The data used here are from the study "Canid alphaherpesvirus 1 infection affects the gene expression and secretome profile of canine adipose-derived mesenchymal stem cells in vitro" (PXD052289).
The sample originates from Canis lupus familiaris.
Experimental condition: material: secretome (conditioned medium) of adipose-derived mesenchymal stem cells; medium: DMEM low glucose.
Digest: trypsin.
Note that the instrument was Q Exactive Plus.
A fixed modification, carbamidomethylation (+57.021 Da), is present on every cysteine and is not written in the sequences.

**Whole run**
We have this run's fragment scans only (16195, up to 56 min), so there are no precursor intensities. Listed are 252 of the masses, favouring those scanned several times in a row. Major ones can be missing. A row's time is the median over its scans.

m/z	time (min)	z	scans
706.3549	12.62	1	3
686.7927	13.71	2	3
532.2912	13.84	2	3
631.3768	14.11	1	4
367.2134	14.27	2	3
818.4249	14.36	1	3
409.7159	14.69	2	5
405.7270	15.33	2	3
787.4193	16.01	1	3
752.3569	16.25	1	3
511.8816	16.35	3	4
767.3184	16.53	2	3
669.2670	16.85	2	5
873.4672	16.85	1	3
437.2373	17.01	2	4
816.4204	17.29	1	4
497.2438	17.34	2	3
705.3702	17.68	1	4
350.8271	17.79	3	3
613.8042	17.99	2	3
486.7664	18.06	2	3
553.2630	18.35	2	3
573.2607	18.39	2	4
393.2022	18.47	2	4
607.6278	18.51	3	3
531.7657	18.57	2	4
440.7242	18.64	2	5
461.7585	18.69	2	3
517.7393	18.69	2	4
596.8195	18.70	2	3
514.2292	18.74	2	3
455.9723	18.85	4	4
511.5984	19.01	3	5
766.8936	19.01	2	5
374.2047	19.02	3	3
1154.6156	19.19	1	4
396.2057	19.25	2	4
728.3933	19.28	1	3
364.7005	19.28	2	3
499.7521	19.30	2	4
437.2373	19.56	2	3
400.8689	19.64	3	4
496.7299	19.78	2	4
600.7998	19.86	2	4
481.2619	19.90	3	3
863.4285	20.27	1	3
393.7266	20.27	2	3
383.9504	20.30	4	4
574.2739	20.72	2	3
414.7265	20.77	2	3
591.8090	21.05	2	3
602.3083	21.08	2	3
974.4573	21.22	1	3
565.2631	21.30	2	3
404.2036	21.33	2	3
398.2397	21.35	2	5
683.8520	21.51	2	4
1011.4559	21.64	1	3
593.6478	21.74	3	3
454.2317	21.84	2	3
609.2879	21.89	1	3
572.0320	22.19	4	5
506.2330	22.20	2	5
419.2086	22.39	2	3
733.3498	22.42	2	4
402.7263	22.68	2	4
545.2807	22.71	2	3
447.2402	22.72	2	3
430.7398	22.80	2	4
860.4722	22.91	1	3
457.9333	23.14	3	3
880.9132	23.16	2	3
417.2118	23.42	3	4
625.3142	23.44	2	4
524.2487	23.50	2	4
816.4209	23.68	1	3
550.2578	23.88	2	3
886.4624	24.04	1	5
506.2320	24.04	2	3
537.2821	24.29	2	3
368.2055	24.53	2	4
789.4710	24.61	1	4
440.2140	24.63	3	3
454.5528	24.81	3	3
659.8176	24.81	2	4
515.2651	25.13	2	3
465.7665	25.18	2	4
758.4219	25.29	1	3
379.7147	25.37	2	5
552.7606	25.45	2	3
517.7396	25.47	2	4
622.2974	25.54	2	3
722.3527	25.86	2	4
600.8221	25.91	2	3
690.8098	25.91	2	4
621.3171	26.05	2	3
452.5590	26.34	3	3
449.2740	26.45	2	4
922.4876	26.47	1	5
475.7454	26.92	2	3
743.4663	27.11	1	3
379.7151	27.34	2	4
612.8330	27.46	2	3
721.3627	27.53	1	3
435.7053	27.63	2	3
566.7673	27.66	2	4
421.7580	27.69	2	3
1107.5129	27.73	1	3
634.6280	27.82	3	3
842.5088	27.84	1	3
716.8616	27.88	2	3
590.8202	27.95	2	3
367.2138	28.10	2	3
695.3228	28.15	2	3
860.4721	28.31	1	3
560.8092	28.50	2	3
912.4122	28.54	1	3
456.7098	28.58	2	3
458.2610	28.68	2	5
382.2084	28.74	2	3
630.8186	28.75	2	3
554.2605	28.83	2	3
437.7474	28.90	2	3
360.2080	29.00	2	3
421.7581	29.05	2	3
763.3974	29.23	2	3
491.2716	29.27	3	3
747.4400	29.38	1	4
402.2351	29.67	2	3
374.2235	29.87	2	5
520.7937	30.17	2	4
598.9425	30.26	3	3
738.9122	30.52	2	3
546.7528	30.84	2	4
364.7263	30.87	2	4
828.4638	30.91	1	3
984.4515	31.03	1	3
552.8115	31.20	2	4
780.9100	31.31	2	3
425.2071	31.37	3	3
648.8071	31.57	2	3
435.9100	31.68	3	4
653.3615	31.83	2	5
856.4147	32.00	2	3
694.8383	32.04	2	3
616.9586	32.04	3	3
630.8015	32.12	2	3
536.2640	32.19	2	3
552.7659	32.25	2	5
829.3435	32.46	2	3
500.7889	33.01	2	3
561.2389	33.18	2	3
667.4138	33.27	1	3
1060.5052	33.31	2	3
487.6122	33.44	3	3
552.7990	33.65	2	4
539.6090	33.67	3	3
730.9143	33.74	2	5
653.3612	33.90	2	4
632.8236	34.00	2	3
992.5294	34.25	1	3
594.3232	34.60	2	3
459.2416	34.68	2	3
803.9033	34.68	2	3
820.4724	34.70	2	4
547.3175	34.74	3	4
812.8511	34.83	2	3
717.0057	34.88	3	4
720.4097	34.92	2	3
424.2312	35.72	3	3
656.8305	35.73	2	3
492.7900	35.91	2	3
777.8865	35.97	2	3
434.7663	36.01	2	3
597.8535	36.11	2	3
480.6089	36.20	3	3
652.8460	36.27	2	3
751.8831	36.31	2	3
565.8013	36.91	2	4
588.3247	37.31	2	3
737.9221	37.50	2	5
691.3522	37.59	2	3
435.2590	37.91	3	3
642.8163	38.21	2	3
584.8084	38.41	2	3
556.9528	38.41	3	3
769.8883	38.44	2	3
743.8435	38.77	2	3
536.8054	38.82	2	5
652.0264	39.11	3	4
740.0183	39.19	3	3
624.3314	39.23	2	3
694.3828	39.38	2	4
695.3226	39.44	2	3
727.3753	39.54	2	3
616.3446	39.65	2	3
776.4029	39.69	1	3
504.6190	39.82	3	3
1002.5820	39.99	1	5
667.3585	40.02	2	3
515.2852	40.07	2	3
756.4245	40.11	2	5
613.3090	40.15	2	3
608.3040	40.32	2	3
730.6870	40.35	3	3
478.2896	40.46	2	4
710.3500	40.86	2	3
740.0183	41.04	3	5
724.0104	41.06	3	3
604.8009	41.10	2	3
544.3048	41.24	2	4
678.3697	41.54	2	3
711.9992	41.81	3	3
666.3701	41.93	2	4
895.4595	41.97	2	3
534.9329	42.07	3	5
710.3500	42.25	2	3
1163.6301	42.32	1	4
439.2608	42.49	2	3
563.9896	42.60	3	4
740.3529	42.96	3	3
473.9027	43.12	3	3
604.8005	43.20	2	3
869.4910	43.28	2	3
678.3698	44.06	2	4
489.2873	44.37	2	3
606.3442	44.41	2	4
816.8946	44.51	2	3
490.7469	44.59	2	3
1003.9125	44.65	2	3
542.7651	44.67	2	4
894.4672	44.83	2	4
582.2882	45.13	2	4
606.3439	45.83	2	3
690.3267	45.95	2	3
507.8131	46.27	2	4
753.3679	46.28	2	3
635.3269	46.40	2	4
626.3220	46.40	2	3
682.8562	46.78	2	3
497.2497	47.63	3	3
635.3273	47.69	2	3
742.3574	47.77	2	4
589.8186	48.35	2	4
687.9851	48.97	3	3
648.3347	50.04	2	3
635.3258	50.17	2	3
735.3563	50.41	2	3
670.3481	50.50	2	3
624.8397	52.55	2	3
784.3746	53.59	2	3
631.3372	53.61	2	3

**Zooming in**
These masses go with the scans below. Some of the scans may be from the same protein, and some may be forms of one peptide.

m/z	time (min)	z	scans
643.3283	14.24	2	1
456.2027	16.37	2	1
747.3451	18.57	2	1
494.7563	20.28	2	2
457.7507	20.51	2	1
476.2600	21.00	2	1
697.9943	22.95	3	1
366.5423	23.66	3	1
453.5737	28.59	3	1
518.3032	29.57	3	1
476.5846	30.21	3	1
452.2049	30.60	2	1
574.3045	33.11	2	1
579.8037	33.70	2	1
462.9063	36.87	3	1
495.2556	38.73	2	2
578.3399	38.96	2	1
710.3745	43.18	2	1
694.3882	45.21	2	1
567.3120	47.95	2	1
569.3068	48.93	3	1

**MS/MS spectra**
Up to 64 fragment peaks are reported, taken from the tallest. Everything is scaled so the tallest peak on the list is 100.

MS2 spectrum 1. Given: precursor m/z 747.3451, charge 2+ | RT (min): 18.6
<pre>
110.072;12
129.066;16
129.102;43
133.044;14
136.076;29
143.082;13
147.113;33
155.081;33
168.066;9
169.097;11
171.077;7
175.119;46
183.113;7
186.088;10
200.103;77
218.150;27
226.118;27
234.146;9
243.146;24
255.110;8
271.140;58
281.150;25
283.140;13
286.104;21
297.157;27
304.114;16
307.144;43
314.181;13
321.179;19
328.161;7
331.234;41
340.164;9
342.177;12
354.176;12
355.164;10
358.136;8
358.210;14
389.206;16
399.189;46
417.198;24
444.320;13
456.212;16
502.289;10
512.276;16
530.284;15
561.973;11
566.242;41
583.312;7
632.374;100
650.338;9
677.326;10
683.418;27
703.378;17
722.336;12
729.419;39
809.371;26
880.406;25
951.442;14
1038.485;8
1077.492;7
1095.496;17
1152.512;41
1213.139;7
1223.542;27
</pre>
Peak identities:
m/z 129.066: b2+
m/z 129.102: y1-H2O+
m/z 133.044: immonium C(cam)
m/z 147.113: y1+
m/z 186.088: internal AGG
m/z 200.103: b3+
m/z 243.146: a4+
m/z 271.140: b4+
m/z 307.144: y2+
m/z 314.181: a5+
m/z 342.177: b5+
m/z 566.242: y4+
m/z 722.336: y6+
m/z 809.371: y7+
m/z 880.406: y8+
m/z 951.442: y9+
m/z 1038.485: y10+
m/z 1077.492: y11-H2O+
m/z 1095.496: y11+
m/z 1152.512: y12+
m/z 1223.542: y13+
Call: AGAAAGGSAASGVCVCK 99%

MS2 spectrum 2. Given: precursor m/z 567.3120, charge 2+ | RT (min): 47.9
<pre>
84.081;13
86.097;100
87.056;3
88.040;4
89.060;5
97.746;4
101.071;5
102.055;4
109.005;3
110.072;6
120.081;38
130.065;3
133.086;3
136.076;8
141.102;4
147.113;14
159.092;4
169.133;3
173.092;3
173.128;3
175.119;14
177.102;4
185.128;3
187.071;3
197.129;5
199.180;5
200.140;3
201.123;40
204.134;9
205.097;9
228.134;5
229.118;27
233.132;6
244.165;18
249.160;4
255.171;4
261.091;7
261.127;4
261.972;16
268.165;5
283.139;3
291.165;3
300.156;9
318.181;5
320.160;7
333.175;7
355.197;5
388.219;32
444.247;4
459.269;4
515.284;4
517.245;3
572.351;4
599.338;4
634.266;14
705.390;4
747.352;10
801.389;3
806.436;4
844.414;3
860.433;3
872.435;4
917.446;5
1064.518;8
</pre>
Peak identities:
m/z 84.081: immonium K-NH3
m/z 86.097: immonium L/I
m/z 88.040: a1+
m/z 120.081: immonium F
m/z 147.113: y1+
m/z 169.133: internal VP-CO
m/z 173.092: internal TA
m/z 197.129: internal VP
m/z 201.123: a2+
m/z 204.134: y2+
m/z 229.118: b2+
m/z 291.165: y3+
m/z 318.181: internal AFV
m/z 320.160: internal TAF
m/z 388.219: y4+
m/z 705.390: y7+
m/z 806.436: y8+
Call: DLVTAFVPSGK 98%

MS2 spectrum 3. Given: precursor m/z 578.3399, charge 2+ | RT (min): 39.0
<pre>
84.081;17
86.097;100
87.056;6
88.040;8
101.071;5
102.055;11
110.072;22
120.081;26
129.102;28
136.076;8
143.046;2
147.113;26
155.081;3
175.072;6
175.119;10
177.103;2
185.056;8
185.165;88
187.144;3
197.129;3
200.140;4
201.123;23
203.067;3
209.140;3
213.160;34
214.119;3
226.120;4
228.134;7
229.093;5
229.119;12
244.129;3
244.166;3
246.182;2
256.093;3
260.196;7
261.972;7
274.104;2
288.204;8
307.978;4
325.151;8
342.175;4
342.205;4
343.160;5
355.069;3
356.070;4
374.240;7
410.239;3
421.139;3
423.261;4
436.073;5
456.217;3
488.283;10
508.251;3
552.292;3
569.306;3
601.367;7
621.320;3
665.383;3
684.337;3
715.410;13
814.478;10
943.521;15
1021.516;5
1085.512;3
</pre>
Peak identities:
m/z 84.081: immonium K-NH3
m/z 86.097: immonium L/I
m/z 87.056: immonium N
m/z 102.055: immonium E
m/z 129.102: y1-H2O+
m/z 147.113: y1+
m/z 185.165: a2+
m/z 200.140: internal NL-CO
m/z 201.123: internal VE-CO
m/z 213.160: b2+
m/z 214.119: internal VN
m/z 228.134: internal NL
m/z 229.093: internal NN
m/z 229.119: internal VE
m/z 260.196: y2+
m/z 325.151: internal EVN-H2O
m/z 342.175: internal NLN
m/z 342.205: b3+
m/z 343.160: internal EVN
m/z 374.240: y3+
m/z 423.261: b4-H2O+
m/z 456.217: internal NLNN
m/z 488.283: y4+
m/z 601.367: y5+
m/z 715.410: y6+
m/z 814.478: y7+
m/z 943.521: y8+
Call: LVEVNLNNIK 99%

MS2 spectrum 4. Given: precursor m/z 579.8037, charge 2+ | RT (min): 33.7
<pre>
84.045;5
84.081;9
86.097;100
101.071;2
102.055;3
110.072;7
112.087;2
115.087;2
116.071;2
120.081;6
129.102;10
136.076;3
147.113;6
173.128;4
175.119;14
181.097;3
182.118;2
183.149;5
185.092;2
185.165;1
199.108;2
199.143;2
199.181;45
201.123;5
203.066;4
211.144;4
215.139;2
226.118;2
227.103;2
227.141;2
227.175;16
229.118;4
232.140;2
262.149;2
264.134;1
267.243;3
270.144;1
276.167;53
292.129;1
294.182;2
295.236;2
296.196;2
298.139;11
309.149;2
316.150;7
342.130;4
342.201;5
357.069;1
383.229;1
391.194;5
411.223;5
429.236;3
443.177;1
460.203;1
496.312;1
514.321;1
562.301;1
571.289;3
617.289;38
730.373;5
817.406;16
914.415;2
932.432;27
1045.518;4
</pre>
Peak identities:
m/z 84.045: immonium E-H2O
m/z 86.097: immonium L/I
m/z 102.055: immonium E
m/z 112.087: immonium R-NH3
m/z 173.128: internal SL-CO
m/z 175.119: y1+
m/z 185.165: a2+
m/z 199.108: internal PE-CO
m/z 201.123: internal SL
m/z 227.103: internal PE
m/z 229.118: internal VE
m/z 276.167: y2+
m/z 298.139: internal VES-H2O
m/z 309.149: y5++
m/z 316.150: internal VES
m/z 342.130: internal DPE
m/z 342.201: b3+
m/z 411.223: b4-H2O+
m/z 429.236: b4+
m/z 443.177: internal DPET
m/z 571.289: p-NH3++
m/z 617.289: y5+
m/z 730.373: y6+
m/z 817.406: y7+
m/z 1045.518: y9+
Call: LVESLDPETR 95%

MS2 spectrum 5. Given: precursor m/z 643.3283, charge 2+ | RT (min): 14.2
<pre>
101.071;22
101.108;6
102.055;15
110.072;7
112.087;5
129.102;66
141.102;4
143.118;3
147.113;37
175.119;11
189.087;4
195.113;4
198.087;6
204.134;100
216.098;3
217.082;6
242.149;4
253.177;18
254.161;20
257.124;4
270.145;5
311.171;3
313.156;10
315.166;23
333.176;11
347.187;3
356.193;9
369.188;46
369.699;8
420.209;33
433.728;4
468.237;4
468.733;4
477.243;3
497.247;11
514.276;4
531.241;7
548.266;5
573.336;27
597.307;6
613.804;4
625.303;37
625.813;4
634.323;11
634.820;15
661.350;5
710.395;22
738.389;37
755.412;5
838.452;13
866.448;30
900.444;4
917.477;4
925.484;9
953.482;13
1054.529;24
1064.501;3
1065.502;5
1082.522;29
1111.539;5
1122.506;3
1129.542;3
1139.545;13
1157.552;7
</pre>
Peak identities:
m/z 101.071: immonium Q
m/z 101.108: immonium K
m/z 102.055: immonium E
m/z 112.087: immonium R-NH3
m/z 129.102: y1-H2O+
m/z 147.113: y1+
m/z 189.087: internal SE-CO
m/z 198.087: internal QS-H2O
m/z 204.134: y2+
m/z 216.098: internal QS
m/z 217.082: internal SE
m/z 242.149: internal QL
m/z 254.161: b2+
m/z 257.124: internal QQ
m/z 313.156: b5++
m/z 315.166: y3-H2O+
m/z 333.176: y3+
m/z 369.188: b3+
m/z 369.699: b6++
m/z 420.209: y4+
m/z 433.728: b7++
m/z 468.237: b8-H2O++
m/z 468.733: b8-NH3++
m/z 477.243: b8++
m/z 497.247: b4+
m/z 531.241: y5-NH3+
m/z 548.266: y5+
m/z 597.307: a5+
m/z 625.303: b5+
m/z 634.323: p-H2O++
m/z 634.820: p-NH3++
m/z 661.350: y6+
m/z 710.395: a6+
m/z 738.389: b6+
m/z 838.452: a7+
m/z 866.448: b7+
m/z 900.444: y8-NH3+
m/z 917.477: y8+
m/z 925.484: a8+
m/z 953.482: b8+
m/z 1054.529: a9+
m/z 1065.502: b9-NH3+
m/z 1082.522: b9+
m/z 1111.539: y10-H2O+
m/z 1129.542: y10+
m/z 1139.545: b10+
Call: RPDQQLQSEGK 99%

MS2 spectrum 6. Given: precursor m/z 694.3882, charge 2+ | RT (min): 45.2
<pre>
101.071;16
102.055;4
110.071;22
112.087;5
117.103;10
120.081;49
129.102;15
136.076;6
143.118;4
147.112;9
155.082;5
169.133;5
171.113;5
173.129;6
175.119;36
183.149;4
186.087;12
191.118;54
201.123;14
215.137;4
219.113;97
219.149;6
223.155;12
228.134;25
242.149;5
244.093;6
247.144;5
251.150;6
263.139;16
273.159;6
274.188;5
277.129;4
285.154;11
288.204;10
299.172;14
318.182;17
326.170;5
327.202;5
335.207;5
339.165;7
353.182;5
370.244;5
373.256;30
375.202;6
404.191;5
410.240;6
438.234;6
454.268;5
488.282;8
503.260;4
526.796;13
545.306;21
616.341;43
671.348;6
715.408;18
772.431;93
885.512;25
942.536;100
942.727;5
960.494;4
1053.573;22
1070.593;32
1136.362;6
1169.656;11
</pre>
Peak identities:
m/z 101.071: immonium Q
m/z 112.087: immonium R-NH3
m/z 120.081: immonium F
m/z 143.118: internal GL-CO
m/z 171.113: internal GL
m/z 175.119: y1+
m/z 186.087: internal QG
m/z 191.118: a2+
m/z 219.113: b2+
m/z 219.149: internal FV-CO
m/z 228.134: internal VQ
m/z 244.093: internal AGD
m/z 247.144: internal FV
m/z 274.188: y2+
m/z 285.154: internal VQG
m/z 299.172: internal QGL
m/z 318.182: b3+
m/z 327.202: internal GLGV
m/z 373.256: y3+
m/z 375.202: internal FVQ
m/z 488.282: y4+
m/z 503.260: b5+
m/z 526.796: y11-H2O++
m/z 545.306: y5+
m/z 616.341: b6+
m/z 715.408: y7+
m/z 772.431: b8+
m/z 885.512: y9+
m/z 942.536: y10+
m/z 1053.573: y11-NH3+
m/z 1070.593: y11+
m/z 1169.656: y12+
Call: AFVQGLGVAGDVVR 99%

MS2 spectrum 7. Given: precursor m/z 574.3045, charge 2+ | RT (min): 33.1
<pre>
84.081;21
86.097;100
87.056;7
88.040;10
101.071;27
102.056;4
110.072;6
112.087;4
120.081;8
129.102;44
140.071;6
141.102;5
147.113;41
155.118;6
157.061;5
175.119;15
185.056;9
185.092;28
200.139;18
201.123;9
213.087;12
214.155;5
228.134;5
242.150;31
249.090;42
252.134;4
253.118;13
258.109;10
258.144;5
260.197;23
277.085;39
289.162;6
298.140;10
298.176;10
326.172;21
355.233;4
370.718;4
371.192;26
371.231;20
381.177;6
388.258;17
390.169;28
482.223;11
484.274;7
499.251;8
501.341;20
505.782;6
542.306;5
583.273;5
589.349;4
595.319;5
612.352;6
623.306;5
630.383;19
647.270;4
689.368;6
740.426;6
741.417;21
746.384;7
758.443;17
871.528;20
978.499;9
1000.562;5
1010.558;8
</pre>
Peak identities:
m/z 84.081: immonium K-NH3
m/z 86.097: immonium L/I
m/z 101.071: immonium Q
m/z 102.056: immonium E
m/z 129.102: y1-H2O+
m/z 147.113: y1+
m/z 213.087: b2-CH4SO+
m/z 214.155: internal IQ-CO
m/z 242.150: internal IQ
m/z 249.090: a2+
m/z 258.109: internal QE
m/z 260.197: y2+
m/z 277.085: b2+
m/z 326.172: b3-CH4SO+
m/z 355.233: internal IQL
m/z 370.718: y6-H2O++
m/z 371.192: internal EIQ
m/z 371.231: y3-NH3+
m/z 388.258: y3+
m/z 390.169: b3+
m/z 484.274: internal IQEI
m/z 499.251: internal QEIQ
m/z 501.341: y4+
m/z 542.306: p-CH4SO++
m/z 583.273: b5-CH4SO+
m/z 630.383: y5+
m/z 647.270: b5+
m/z 740.426: y6-H2O+
m/z 741.417: y6-NH3+
m/z 758.443: y6+
m/z 871.528: y7+
m/z 1000.562: y8+
Call: M[Oxidation]EIQEIQLK 50%; alternatively M[Oxidation]ELQEIQLK 50%

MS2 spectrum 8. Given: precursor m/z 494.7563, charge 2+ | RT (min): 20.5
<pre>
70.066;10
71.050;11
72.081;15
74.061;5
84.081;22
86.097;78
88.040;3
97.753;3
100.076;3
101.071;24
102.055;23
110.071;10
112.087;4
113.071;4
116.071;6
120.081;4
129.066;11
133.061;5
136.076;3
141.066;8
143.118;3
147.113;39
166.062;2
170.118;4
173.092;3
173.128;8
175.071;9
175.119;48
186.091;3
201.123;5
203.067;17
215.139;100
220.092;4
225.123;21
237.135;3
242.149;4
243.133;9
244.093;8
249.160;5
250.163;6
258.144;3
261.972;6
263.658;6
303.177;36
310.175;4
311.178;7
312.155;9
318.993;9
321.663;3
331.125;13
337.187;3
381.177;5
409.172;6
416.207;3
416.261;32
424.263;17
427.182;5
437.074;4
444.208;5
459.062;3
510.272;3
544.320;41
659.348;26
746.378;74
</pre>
Peak identities:
m/z 86.097: immonium L/I
m/z 88.040: immonium D
m/z 101.071: immonium Q
m/z 102.055: a1+
m/z 112.087: immonium R-NH3
m/z 173.128: internal LS-CO
m/z 175.071: internal SD-CO
m/z 175.119: y1+
m/z 201.123: internal LS
m/z 203.067: internal SD
m/z 215.139: a2+
m/z 225.123: b2-H2O+
m/z 242.149: internal QI
m/z 243.133: b2+
m/z 244.093: internal DQ
m/z 303.177: y2+
m/z 312.155: b3-H2O+
m/z 321.663: y5-NH3++
m/z 331.125: internal SDQ
m/z 416.261: y3+
m/z 427.182: b4-H2O+
m/z 444.208: internal LSDQ
m/z 544.320: y4+
m/z 659.348: y5+
m/z 746.378: y6+
Call: ELSDQIQR 99%

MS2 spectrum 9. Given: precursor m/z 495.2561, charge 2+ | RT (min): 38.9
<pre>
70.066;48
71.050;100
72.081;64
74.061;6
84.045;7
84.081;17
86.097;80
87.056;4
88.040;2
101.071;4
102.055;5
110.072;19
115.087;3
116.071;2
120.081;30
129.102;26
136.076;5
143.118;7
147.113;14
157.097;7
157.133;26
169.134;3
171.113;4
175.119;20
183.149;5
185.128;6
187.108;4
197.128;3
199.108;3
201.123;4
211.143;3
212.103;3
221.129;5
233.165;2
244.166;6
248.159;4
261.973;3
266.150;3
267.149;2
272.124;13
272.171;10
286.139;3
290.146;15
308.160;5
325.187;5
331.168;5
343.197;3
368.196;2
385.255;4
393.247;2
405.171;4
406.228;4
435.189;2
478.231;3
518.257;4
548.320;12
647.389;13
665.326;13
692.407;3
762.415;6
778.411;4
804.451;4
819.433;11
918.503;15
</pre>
Peak identities:
m/z 70.066: immonium P
m/z 86.097: immonium L/I
m/z 87.056: a1+
m/z 88.040: immonium D
m/z 120.081: immonium F
m/z 175.119: y1+
m/z 212.103: b2+
m/z 290.146: y2+
m/z 308.160: b3-NH3+
m/z 325.187: b3+
m/z 405.171: y3+
m/z 518.257: y4+
m/z 665.326: y5+
m/z 778.411: y6+
Call: NPLFLDDR 99%

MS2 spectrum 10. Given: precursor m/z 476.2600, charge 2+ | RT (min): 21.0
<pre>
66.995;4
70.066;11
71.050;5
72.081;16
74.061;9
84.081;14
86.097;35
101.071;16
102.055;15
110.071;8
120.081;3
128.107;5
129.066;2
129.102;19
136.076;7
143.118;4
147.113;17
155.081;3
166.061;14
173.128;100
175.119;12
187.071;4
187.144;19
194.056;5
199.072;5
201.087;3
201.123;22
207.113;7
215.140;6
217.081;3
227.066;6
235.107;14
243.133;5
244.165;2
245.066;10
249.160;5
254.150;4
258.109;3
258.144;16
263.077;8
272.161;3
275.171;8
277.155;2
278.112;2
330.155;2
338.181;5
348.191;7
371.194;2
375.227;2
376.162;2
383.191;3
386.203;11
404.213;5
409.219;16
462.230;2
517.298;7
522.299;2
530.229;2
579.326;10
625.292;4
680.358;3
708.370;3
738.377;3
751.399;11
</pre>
Peak identities:
m/z 72.081: immonium V
m/z 74.061: a1+
m/z 84.081: immonium K-NH3
m/z 86.097: immonium L/I
m/z 101.071: immonium Q
m/z 102.055: immonium E
m/z 129.102: y1-H2O+
m/z 136.076: immonium Y
m/z 147.113: y1+
m/z 173.128: a2+
m/z 201.123: b2+
m/z 207.113: internal AY-CO
m/z 215.140: internal IE-CO
m/z 235.107: internal AY
m/z 243.133: internal IE
m/z 244.165: a3+
m/z 249.160: internal YI-CO
m/z 254.150: b3-H2O+
m/z 258.109: internal EQ
m/z 258.144: y2-NH3+
m/z 272.161: b3+
m/z 275.171: y2+
m/z 277.155: internal YI
m/z 348.191: internal AYI
m/z 371.194: internal IEQ
m/z 386.203: y3-H2O+
m/z 404.213: y3+
m/z 517.298: y4+
m/z 680.358: y5+
m/z 751.399: y6+
Call: TVAYIEQK 99%

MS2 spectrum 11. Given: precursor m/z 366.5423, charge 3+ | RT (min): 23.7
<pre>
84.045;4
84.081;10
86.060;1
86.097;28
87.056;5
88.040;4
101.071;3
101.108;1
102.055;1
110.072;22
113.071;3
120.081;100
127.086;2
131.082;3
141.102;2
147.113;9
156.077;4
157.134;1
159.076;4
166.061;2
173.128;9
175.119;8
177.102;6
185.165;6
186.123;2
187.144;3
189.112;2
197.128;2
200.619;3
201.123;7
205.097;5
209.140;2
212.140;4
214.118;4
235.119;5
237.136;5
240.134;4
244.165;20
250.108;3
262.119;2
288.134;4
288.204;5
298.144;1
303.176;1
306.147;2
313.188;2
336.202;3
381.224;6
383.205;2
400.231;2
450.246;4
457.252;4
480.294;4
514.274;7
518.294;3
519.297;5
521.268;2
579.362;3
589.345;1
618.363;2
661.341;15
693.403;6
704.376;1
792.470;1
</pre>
Peak identities:
m/z 84.081: immonium K-NH3
m/z 87.056: immonium N
m/z 101.108: immonium K
m/z 110.072: immonium H
m/z 120.081: immonium F
m/z 131.082: internal GT-CO
m/z 147.113: y1+
m/z 159.076: internal GT
m/z 173.128: internal TV-CO
m/z 177.102: a2+
m/z 186.123: internal VN-CO
m/z 201.123: internal TV
m/z 205.097: b2+
m/z 209.140: internal VH-CO
m/z 214.118: internal VN
m/z 235.119: internal HP
m/z 237.136: internal VH
m/z 244.165: y2+
m/z 288.134: b3-H2O+
m/z 306.147: b3+
m/z 313.188: internal VNV
m/z 336.202: internal VVH
m/z 381.224: y3+
m/z 450.246: internal NVVH
m/z 480.294: y4+
m/z 579.362: y5+
m/z 693.403: y6+
m/z 792.470: y7+
Call: FGTVNVVHPK 99%

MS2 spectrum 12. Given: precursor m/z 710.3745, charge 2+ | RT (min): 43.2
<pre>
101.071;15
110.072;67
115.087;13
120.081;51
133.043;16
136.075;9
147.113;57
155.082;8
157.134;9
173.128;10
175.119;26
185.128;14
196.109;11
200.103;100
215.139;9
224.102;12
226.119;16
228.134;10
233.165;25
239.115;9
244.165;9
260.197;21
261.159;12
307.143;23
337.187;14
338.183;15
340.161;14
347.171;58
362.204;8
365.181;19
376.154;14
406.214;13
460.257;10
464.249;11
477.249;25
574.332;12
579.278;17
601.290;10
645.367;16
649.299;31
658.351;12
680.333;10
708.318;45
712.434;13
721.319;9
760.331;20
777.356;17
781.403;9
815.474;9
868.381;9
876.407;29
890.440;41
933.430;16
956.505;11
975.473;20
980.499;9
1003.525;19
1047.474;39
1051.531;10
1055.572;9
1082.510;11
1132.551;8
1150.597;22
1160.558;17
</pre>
Peak identities:
m/z 147.113: y1+
m/z 260.197: y2+
m/z 347.171: b3+
m/z 460.257: b4+
m/z 933.430: b8+
m/z 1047.474: b9+
m/z 1055.572: y9-H2O+
m/z 1160.558: b10+
Call: AKM[Oxidation]LEENTNILK 90%

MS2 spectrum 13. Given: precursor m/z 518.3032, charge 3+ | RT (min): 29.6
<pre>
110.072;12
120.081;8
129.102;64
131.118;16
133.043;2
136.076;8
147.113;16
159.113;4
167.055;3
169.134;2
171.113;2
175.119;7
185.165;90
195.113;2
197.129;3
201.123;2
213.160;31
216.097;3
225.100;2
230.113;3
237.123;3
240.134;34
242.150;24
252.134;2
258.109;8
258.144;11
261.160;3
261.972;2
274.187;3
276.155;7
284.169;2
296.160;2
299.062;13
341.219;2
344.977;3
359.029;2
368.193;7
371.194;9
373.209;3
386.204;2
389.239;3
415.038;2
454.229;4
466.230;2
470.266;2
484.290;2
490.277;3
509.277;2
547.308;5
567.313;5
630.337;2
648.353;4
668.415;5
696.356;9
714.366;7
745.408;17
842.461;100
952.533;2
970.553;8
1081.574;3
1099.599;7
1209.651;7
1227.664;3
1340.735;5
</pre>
Peak identities:
m/z 129.102: y1-H2O+
m/z 147.113: y1+
m/z 185.165: a2+
m/z 195.113: internal PP
m/z 213.160: b2+
m/z 230.113: internal QE-CO
m/z 242.150: internal LQ
m/z 258.109: internal QE
m/z 258.144: y2-H2O+
m/z 276.155: y2+
m/z 296.160: internal PPT
m/z 341.219: internal VLQ
m/z 368.193: internal QEK-H2O
m/z 371.194: internal LQE
m/z 373.209: y7++
m/z 386.204: internal QEK
m/z 389.239: y3+
m/z 454.229: internal PPTGT
m/z 547.308: y5+
m/z 567.313: internal PPTGTL
m/z 648.353: y6+
m/z 745.408: y7+
m/z 842.461: y8+
m/z 970.553: y9+
m/z 1099.599: y10+
m/z 1209.651: y11-H2O+
m/z 1227.664: y11+
m/z 1340.735: y12+
Call: LVLQEKPPTGTLEK 99%

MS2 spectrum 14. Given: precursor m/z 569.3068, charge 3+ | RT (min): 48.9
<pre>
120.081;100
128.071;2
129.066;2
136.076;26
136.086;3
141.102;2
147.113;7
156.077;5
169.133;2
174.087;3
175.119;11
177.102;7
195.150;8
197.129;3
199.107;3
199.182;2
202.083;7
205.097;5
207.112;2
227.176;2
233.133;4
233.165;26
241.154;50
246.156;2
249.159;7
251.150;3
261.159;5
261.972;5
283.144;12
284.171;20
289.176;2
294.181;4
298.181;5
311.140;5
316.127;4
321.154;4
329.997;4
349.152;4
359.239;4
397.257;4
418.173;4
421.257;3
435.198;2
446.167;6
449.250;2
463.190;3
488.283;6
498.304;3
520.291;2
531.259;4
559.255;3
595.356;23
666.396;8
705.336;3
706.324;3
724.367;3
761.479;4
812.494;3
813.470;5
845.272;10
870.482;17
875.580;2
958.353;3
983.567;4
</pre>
Peak identities:
m/z 120.081: immonium F
m/z 147.113: y1+
m/z 174.087: internal NS-CO
m/z 177.102: internal GF-CO
m/z 199.107: internal PT
m/z 202.083: internal NS
m/z 205.097: internal GF
m/z 233.165: a2+
m/z 251.150: internal IH
m/z 261.159: b2+
m/z 284.171: y2+
m/z 289.176: y5-H2O++
m/z 298.181: y5++
m/z 316.127: internal NSGG
m/z 349.152: internal SGGF
m/z 397.257: y3+
m/z 449.250: internal PTIH
m/z 498.304: y4+
m/z 559.255: b6-NH3+
m/z 595.356: y5+
m/z 666.396: y6+
m/z 705.336: b7-H2O+
m/z 706.324: b7-NH3+
m/z 870.482: y8+
m/z 983.567: y9+
Call: FLNSGGFIGFAPTIHK 99%

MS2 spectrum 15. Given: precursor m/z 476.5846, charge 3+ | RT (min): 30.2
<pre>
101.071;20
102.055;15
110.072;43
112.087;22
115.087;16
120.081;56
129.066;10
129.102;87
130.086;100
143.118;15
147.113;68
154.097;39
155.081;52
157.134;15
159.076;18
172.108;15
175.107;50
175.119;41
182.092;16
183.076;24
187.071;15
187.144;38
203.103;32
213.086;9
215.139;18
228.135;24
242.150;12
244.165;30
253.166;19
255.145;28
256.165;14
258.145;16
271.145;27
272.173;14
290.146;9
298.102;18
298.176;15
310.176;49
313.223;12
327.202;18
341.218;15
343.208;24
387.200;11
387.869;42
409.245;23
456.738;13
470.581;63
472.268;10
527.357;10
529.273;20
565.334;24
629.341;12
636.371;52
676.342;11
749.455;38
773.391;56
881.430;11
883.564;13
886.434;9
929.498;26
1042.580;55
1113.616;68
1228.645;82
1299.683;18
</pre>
Peak identities:
m/z 101.071: a1+
m/z 102.055: immonium E
m/z 112.087: immonium R-NH3
m/z 120.081: immonium F
m/z 172.108: y3++
m/z 175.119: y1+
m/z 182.092: b2-H2O+
m/z 183.076: b2-NH3+
m/z 255.145: y2-NH3+
m/z 272.173: y2+
m/z 298.102: b3-NH3+
m/z 343.208: y3+
m/z 387.200: y7++
m/z 456.738: y8-NH3++
m/z 470.581: p-H2O+++
m/z 529.273: y5+
m/z 676.342: y6+
m/z 773.391: y7+
m/z 929.498: y8+
m/z 1042.580: y9+
m/z 1113.616: y10+
m/z 1228.645: y11+
m/z 1299.683: y12+
Call: QADALRPFGEAPR 99%

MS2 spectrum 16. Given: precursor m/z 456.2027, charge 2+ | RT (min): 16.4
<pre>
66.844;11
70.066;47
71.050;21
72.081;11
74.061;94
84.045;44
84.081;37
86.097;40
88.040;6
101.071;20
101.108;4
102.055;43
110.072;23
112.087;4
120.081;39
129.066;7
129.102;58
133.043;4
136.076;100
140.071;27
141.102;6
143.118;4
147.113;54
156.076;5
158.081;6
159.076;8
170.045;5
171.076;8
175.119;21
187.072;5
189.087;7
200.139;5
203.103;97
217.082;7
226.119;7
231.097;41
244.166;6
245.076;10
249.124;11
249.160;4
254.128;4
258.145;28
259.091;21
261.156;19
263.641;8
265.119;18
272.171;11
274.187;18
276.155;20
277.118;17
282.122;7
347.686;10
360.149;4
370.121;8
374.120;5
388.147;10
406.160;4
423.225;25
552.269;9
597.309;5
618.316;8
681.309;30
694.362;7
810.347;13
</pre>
Peak identities:
m/z 74.061: a1+
m/z 84.045: immonium E-H2O
m/z 84.081: immonium K-NH3
m/z 101.108: immonium K
m/z 102.055: immonium E
m/z 120.081: immonium F
m/z 129.102: y1-H2O+
m/z 147.113: y1+
m/z 203.103: a2+
m/z 231.097: b2+
m/z 258.145: y2-H2O+
m/z 276.155: y2+
m/z 388.147: internal EEF-H2O
m/z 406.160: internal EEF
m/z 423.225: y3+
m/z 552.269: y4+
m/z 681.309: y5+
m/z 810.347: y6+
Call: TEEEFEK 99%

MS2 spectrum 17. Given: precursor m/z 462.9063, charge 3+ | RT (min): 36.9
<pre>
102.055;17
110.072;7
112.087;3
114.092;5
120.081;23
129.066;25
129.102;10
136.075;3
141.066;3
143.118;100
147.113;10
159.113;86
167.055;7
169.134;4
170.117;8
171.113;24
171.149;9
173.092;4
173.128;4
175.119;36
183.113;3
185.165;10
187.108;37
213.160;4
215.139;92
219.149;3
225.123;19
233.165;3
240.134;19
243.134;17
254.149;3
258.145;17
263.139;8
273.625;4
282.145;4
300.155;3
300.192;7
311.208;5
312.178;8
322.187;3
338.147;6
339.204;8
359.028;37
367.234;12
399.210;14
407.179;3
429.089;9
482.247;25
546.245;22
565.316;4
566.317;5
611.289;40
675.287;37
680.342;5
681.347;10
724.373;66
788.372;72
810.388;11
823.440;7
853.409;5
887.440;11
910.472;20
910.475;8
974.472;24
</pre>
Peak identities:
m/z 102.055: a1+
m/z 110.072: immonium H
m/z 112.087: immonium R-NH3
m/z 175.119: y1+
m/z 215.139: a2+
m/z 225.123: b2-H2O+
m/z 240.134: internal GIS-H2O
m/z 243.134: b2+
m/z 258.145: internal GIS
m/z 273.625: y4++
m/z 282.145: b3-H2O+
m/z 300.155: b3+
m/z 300.192: internal ISV
m/z 312.178: y2+
m/z 338.147: y5++
m/z 399.210: y3+
m/z 482.247: y4-CH4SO+
m/z 546.245: y4+
m/z 611.289: y5-CH4SO+
m/z 675.287: y5+
m/z 724.373: y6-CH4SO+
m/z 788.372: y6+
m/z 823.440: y7-CH4SO+
m/z 887.440: y7+
m/z 910.475: y8-CH4SO+
m/z 974.472: y8+
Call: EIGISVLEM[Oxidation]SHR 99%

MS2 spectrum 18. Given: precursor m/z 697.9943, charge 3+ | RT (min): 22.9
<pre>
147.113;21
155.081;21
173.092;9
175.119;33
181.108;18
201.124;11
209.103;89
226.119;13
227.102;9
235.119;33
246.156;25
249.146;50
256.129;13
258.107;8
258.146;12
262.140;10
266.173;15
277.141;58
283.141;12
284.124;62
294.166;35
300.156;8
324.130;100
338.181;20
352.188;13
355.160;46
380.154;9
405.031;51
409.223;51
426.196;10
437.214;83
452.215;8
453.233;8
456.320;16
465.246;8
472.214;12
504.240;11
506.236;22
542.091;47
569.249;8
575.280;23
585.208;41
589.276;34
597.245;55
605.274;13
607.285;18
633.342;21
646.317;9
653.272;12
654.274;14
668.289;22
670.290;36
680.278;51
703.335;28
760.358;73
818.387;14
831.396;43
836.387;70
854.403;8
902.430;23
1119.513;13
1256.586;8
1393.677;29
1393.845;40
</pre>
Peak identities:
m/z 155.081: b2+
m/z 175.119: y1+
m/z 226.119: internal PGA
m/z 246.156: y2+
m/z 258.107: internal AGE
m/z 283.141: b4+
m/z 284.124: internal PGE
m/z 355.160: internal EQP
m/z 426.196: internal EQPA
m/z 452.215: internal PAPGE
m/z 504.240: y4+
m/z 575.280: y5+
m/z 646.317: y6+
m/z 703.335: y7+
m/z 760.358: y8+
m/z 818.387: b10-H2O+
m/z 831.396: y9+
m/z 836.387: b10+
m/z 902.430: y10+
m/z 1119.513: b13+
m/z 1256.586: y14+
Call: GPGAAGEQPAPGEAAAGGAAEEAR 99%

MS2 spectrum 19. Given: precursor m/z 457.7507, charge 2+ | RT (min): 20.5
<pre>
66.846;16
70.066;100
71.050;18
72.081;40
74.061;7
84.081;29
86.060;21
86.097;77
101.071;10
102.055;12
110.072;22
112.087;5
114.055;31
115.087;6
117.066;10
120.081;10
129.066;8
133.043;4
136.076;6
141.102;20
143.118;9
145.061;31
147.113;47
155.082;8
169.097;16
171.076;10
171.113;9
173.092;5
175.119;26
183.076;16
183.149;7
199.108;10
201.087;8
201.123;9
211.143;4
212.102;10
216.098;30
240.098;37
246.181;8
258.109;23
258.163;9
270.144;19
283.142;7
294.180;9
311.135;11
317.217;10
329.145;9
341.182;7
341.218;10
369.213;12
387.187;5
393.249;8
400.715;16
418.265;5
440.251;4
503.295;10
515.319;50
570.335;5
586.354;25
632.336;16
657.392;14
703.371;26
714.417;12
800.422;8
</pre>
Peak identities:
m/z 70.066: immonium P
m/z 72.081: immonium V
m/z 74.061: immonium T
m/z 84.081: immonium K-NH3
m/z 86.060: a1+
m/z 101.071: internal GA-CO
m/z 114.055: b1+
m/z 117.066: internal SG-CO
m/z 129.066: internal GA
m/z 141.102: internal AP-CO
m/z 143.118: internal AV-CO
m/z 145.061: internal SG
m/z 147.113: y1+
m/z 169.097: internal AP
m/z 171.113: internal AV
m/z 173.092: a2+
m/z 183.076: b2-H2O+
m/z 199.108: internal PT
m/z 201.087: b2+
m/z 216.098: internal SGA
m/z 240.098: b3-H2O+
m/z 246.181: y2+
m/z 258.109: b3+
m/z 258.163: y5++
m/z 270.144: internal APT
m/z 311.135: b4-H2O+
m/z 317.217: y3+
m/z 329.145: b4+
m/z 341.182: internal AAPT
m/z 369.213: internal PTAV
m/z 418.265: y4+
m/z 515.319: y5+
m/z 586.354: y6+
m/z 657.392: y7+
m/z 714.417: y8+
Call: [Acetyl]-ASGAAPTAVK 99%

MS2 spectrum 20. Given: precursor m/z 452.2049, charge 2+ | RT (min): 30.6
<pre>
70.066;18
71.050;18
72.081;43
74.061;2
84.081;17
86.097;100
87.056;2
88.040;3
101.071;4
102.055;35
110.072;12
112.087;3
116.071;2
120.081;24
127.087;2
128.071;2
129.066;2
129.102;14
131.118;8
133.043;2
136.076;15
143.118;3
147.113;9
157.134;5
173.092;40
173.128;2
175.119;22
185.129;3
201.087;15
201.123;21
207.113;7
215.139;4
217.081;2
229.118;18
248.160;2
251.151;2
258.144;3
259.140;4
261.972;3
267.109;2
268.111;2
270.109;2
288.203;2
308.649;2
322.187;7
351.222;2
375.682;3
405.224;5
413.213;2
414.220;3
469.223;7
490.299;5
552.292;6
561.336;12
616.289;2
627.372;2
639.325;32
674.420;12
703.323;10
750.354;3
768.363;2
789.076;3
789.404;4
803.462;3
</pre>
Peak identities:
m/z 102.055: immonium E
m/z 112.087: immonium R-NH3
m/z 120.081: immonium F
m/z 173.092: a2+
m/z 175.119: y1+
m/z 201.087: b2+
m/z 270.109: b3-H2O+
m/z 308.649: y4++
m/z 322.187: y2+
m/z 405.224: y3-CH4SO+
m/z 469.223: y3+
m/z 552.292: y4-CH4SO+
m/z 616.289: y4+
m/z 639.325: y5-CH4SO+
m/z 703.323: y5+
m/z 768.363: y6-CH4SO+
Call: AESFM[Oxidation]FR 99%

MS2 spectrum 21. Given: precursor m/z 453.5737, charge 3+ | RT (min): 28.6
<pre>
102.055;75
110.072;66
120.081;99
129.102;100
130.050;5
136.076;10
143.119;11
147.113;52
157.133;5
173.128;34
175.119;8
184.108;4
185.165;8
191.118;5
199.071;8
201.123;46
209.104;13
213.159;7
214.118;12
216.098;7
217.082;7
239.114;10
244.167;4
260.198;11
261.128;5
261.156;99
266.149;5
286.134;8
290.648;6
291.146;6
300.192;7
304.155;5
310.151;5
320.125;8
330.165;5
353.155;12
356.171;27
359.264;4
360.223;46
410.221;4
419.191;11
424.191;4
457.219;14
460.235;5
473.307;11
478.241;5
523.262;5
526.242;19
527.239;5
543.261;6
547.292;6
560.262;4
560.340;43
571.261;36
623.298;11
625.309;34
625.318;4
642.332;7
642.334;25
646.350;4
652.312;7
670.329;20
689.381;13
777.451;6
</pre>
Peak identities:
m/z 102.055: immonium E
m/z 110.072: immonium H
m/z 120.081: immonium F
m/z 129.102: y1-H2O+
m/z 147.113: y1+
m/z 173.128: internal SL-CO
m/z 185.165: internal LV-CO
m/z 191.118: a2+
m/z 199.071: internal ES-H2O
m/z 201.123: internal SL
m/z 209.104: internal AH
m/z 213.159: internal LV
m/z 214.118: internal NV
m/z 216.098: internal TN
m/z 217.082: internal ES
m/z 239.114: internal HT
m/z 261.156: y2+
m/z 286.134: b5++
m/z 300.192: internal SLV
m/z 310.151: internal AHT
m/z 330.165: internal ESL
m/z 353.155: internal HTN
m/z 356.171: b3+
m/z 360.223: y3+
m/z 424.191: internal AHTN
m/z 457.219: b4+
m/z 473.307: y4+
m/z 560.340: y5+
m/z 571.261: b5+
m/z 642.334: a6+
m/z 670.329: b6+
m/z 689.381: y6+
Call: FAHTNVESLVNK 99%

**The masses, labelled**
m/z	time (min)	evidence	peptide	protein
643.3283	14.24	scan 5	RPDQQLQSEGK	SERBP1
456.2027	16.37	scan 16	TEEEFEK	PDIA3
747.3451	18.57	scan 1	AGAAAGGSAASGVCVCK	IGFBP7
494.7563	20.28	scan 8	ELSDQIQR	EZR
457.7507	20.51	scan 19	[Acetyl]-ASGAAPTAVK	MTAP
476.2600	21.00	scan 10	TVAYIEQK	PDIA3
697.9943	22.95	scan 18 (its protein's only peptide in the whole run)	GPGAAGEQPAPGEAAAGGAAEEAR	ACBD3 (rests on one peptide)
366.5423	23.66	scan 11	FGTVNVVHPK	PSAT1
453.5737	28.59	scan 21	FAHTNVESLVNK	PDIA3
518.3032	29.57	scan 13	LVLQEKPPTGTLEK	GPC1
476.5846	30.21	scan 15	QADALRPFGEAPR	GPC1
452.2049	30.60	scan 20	AESFM[Oxidation]FR	MTAP
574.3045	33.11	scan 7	M[Oxidation]EIQEIQLK (I or L uncertain)	TPM3
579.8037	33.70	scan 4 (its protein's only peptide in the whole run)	LVESLDPETR	MIPEP (rests on one peptide)
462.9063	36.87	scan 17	EIGISVLEM[Oxidation]SHR	PSAT1
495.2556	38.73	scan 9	NPLFLDDR	ASAH1
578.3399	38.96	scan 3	LVEVNLNNIK	TMOD2
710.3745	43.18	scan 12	AKM[Oxidation]LEENTNILK	TMOD2
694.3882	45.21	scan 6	AFVQGLGVAGDVVR	GPC1
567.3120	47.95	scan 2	DLVTAFVPSGK	ASAH1
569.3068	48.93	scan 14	FLNSGGFIGFAPTIHK	PLOD3

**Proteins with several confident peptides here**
- Scans 2 and 9: 2 peptides of Acid ceramidase (ASAH1, A0A8C0NVC1). These scans cover residues 82-92 and 326-333 of its 395 residues.
- Scans 3 and 12: 2 peptides of Tropomodulin 2 (TMOD2, A0A8C0TNE8). These scans cover residues 200-209 and 306-317 of its 352 residues.
- Scans 6, 13 and 15: 3 peptides of Glypican-1 (GPC1, A0A8P0PP94). These scans cover residues 195-207, 222-235 and 364-377 of its 664 residues.
- Scans 10, 16 and 21: 3 peptides of Protein disulfide-isomerase (PDIA3, A0A8C0NPX9). These scans cover residues 141-147, 184-195 and 219-226 of its 505 residues.
- Scans 11 and 17: 2 peptides of Phosphoserine aminotransferase (PSAT1, A0A8P0S7H0). These scans cover residues 98-109 and 182-191 of its 434 residues.
- Scans 19 and 20: 2 peptides of S-methyl-5'-thioadenosine phosphorylase (MTAP, A0A8P0N4U2). These scans cover residues 2-11 and 181-187 of its 312 residues.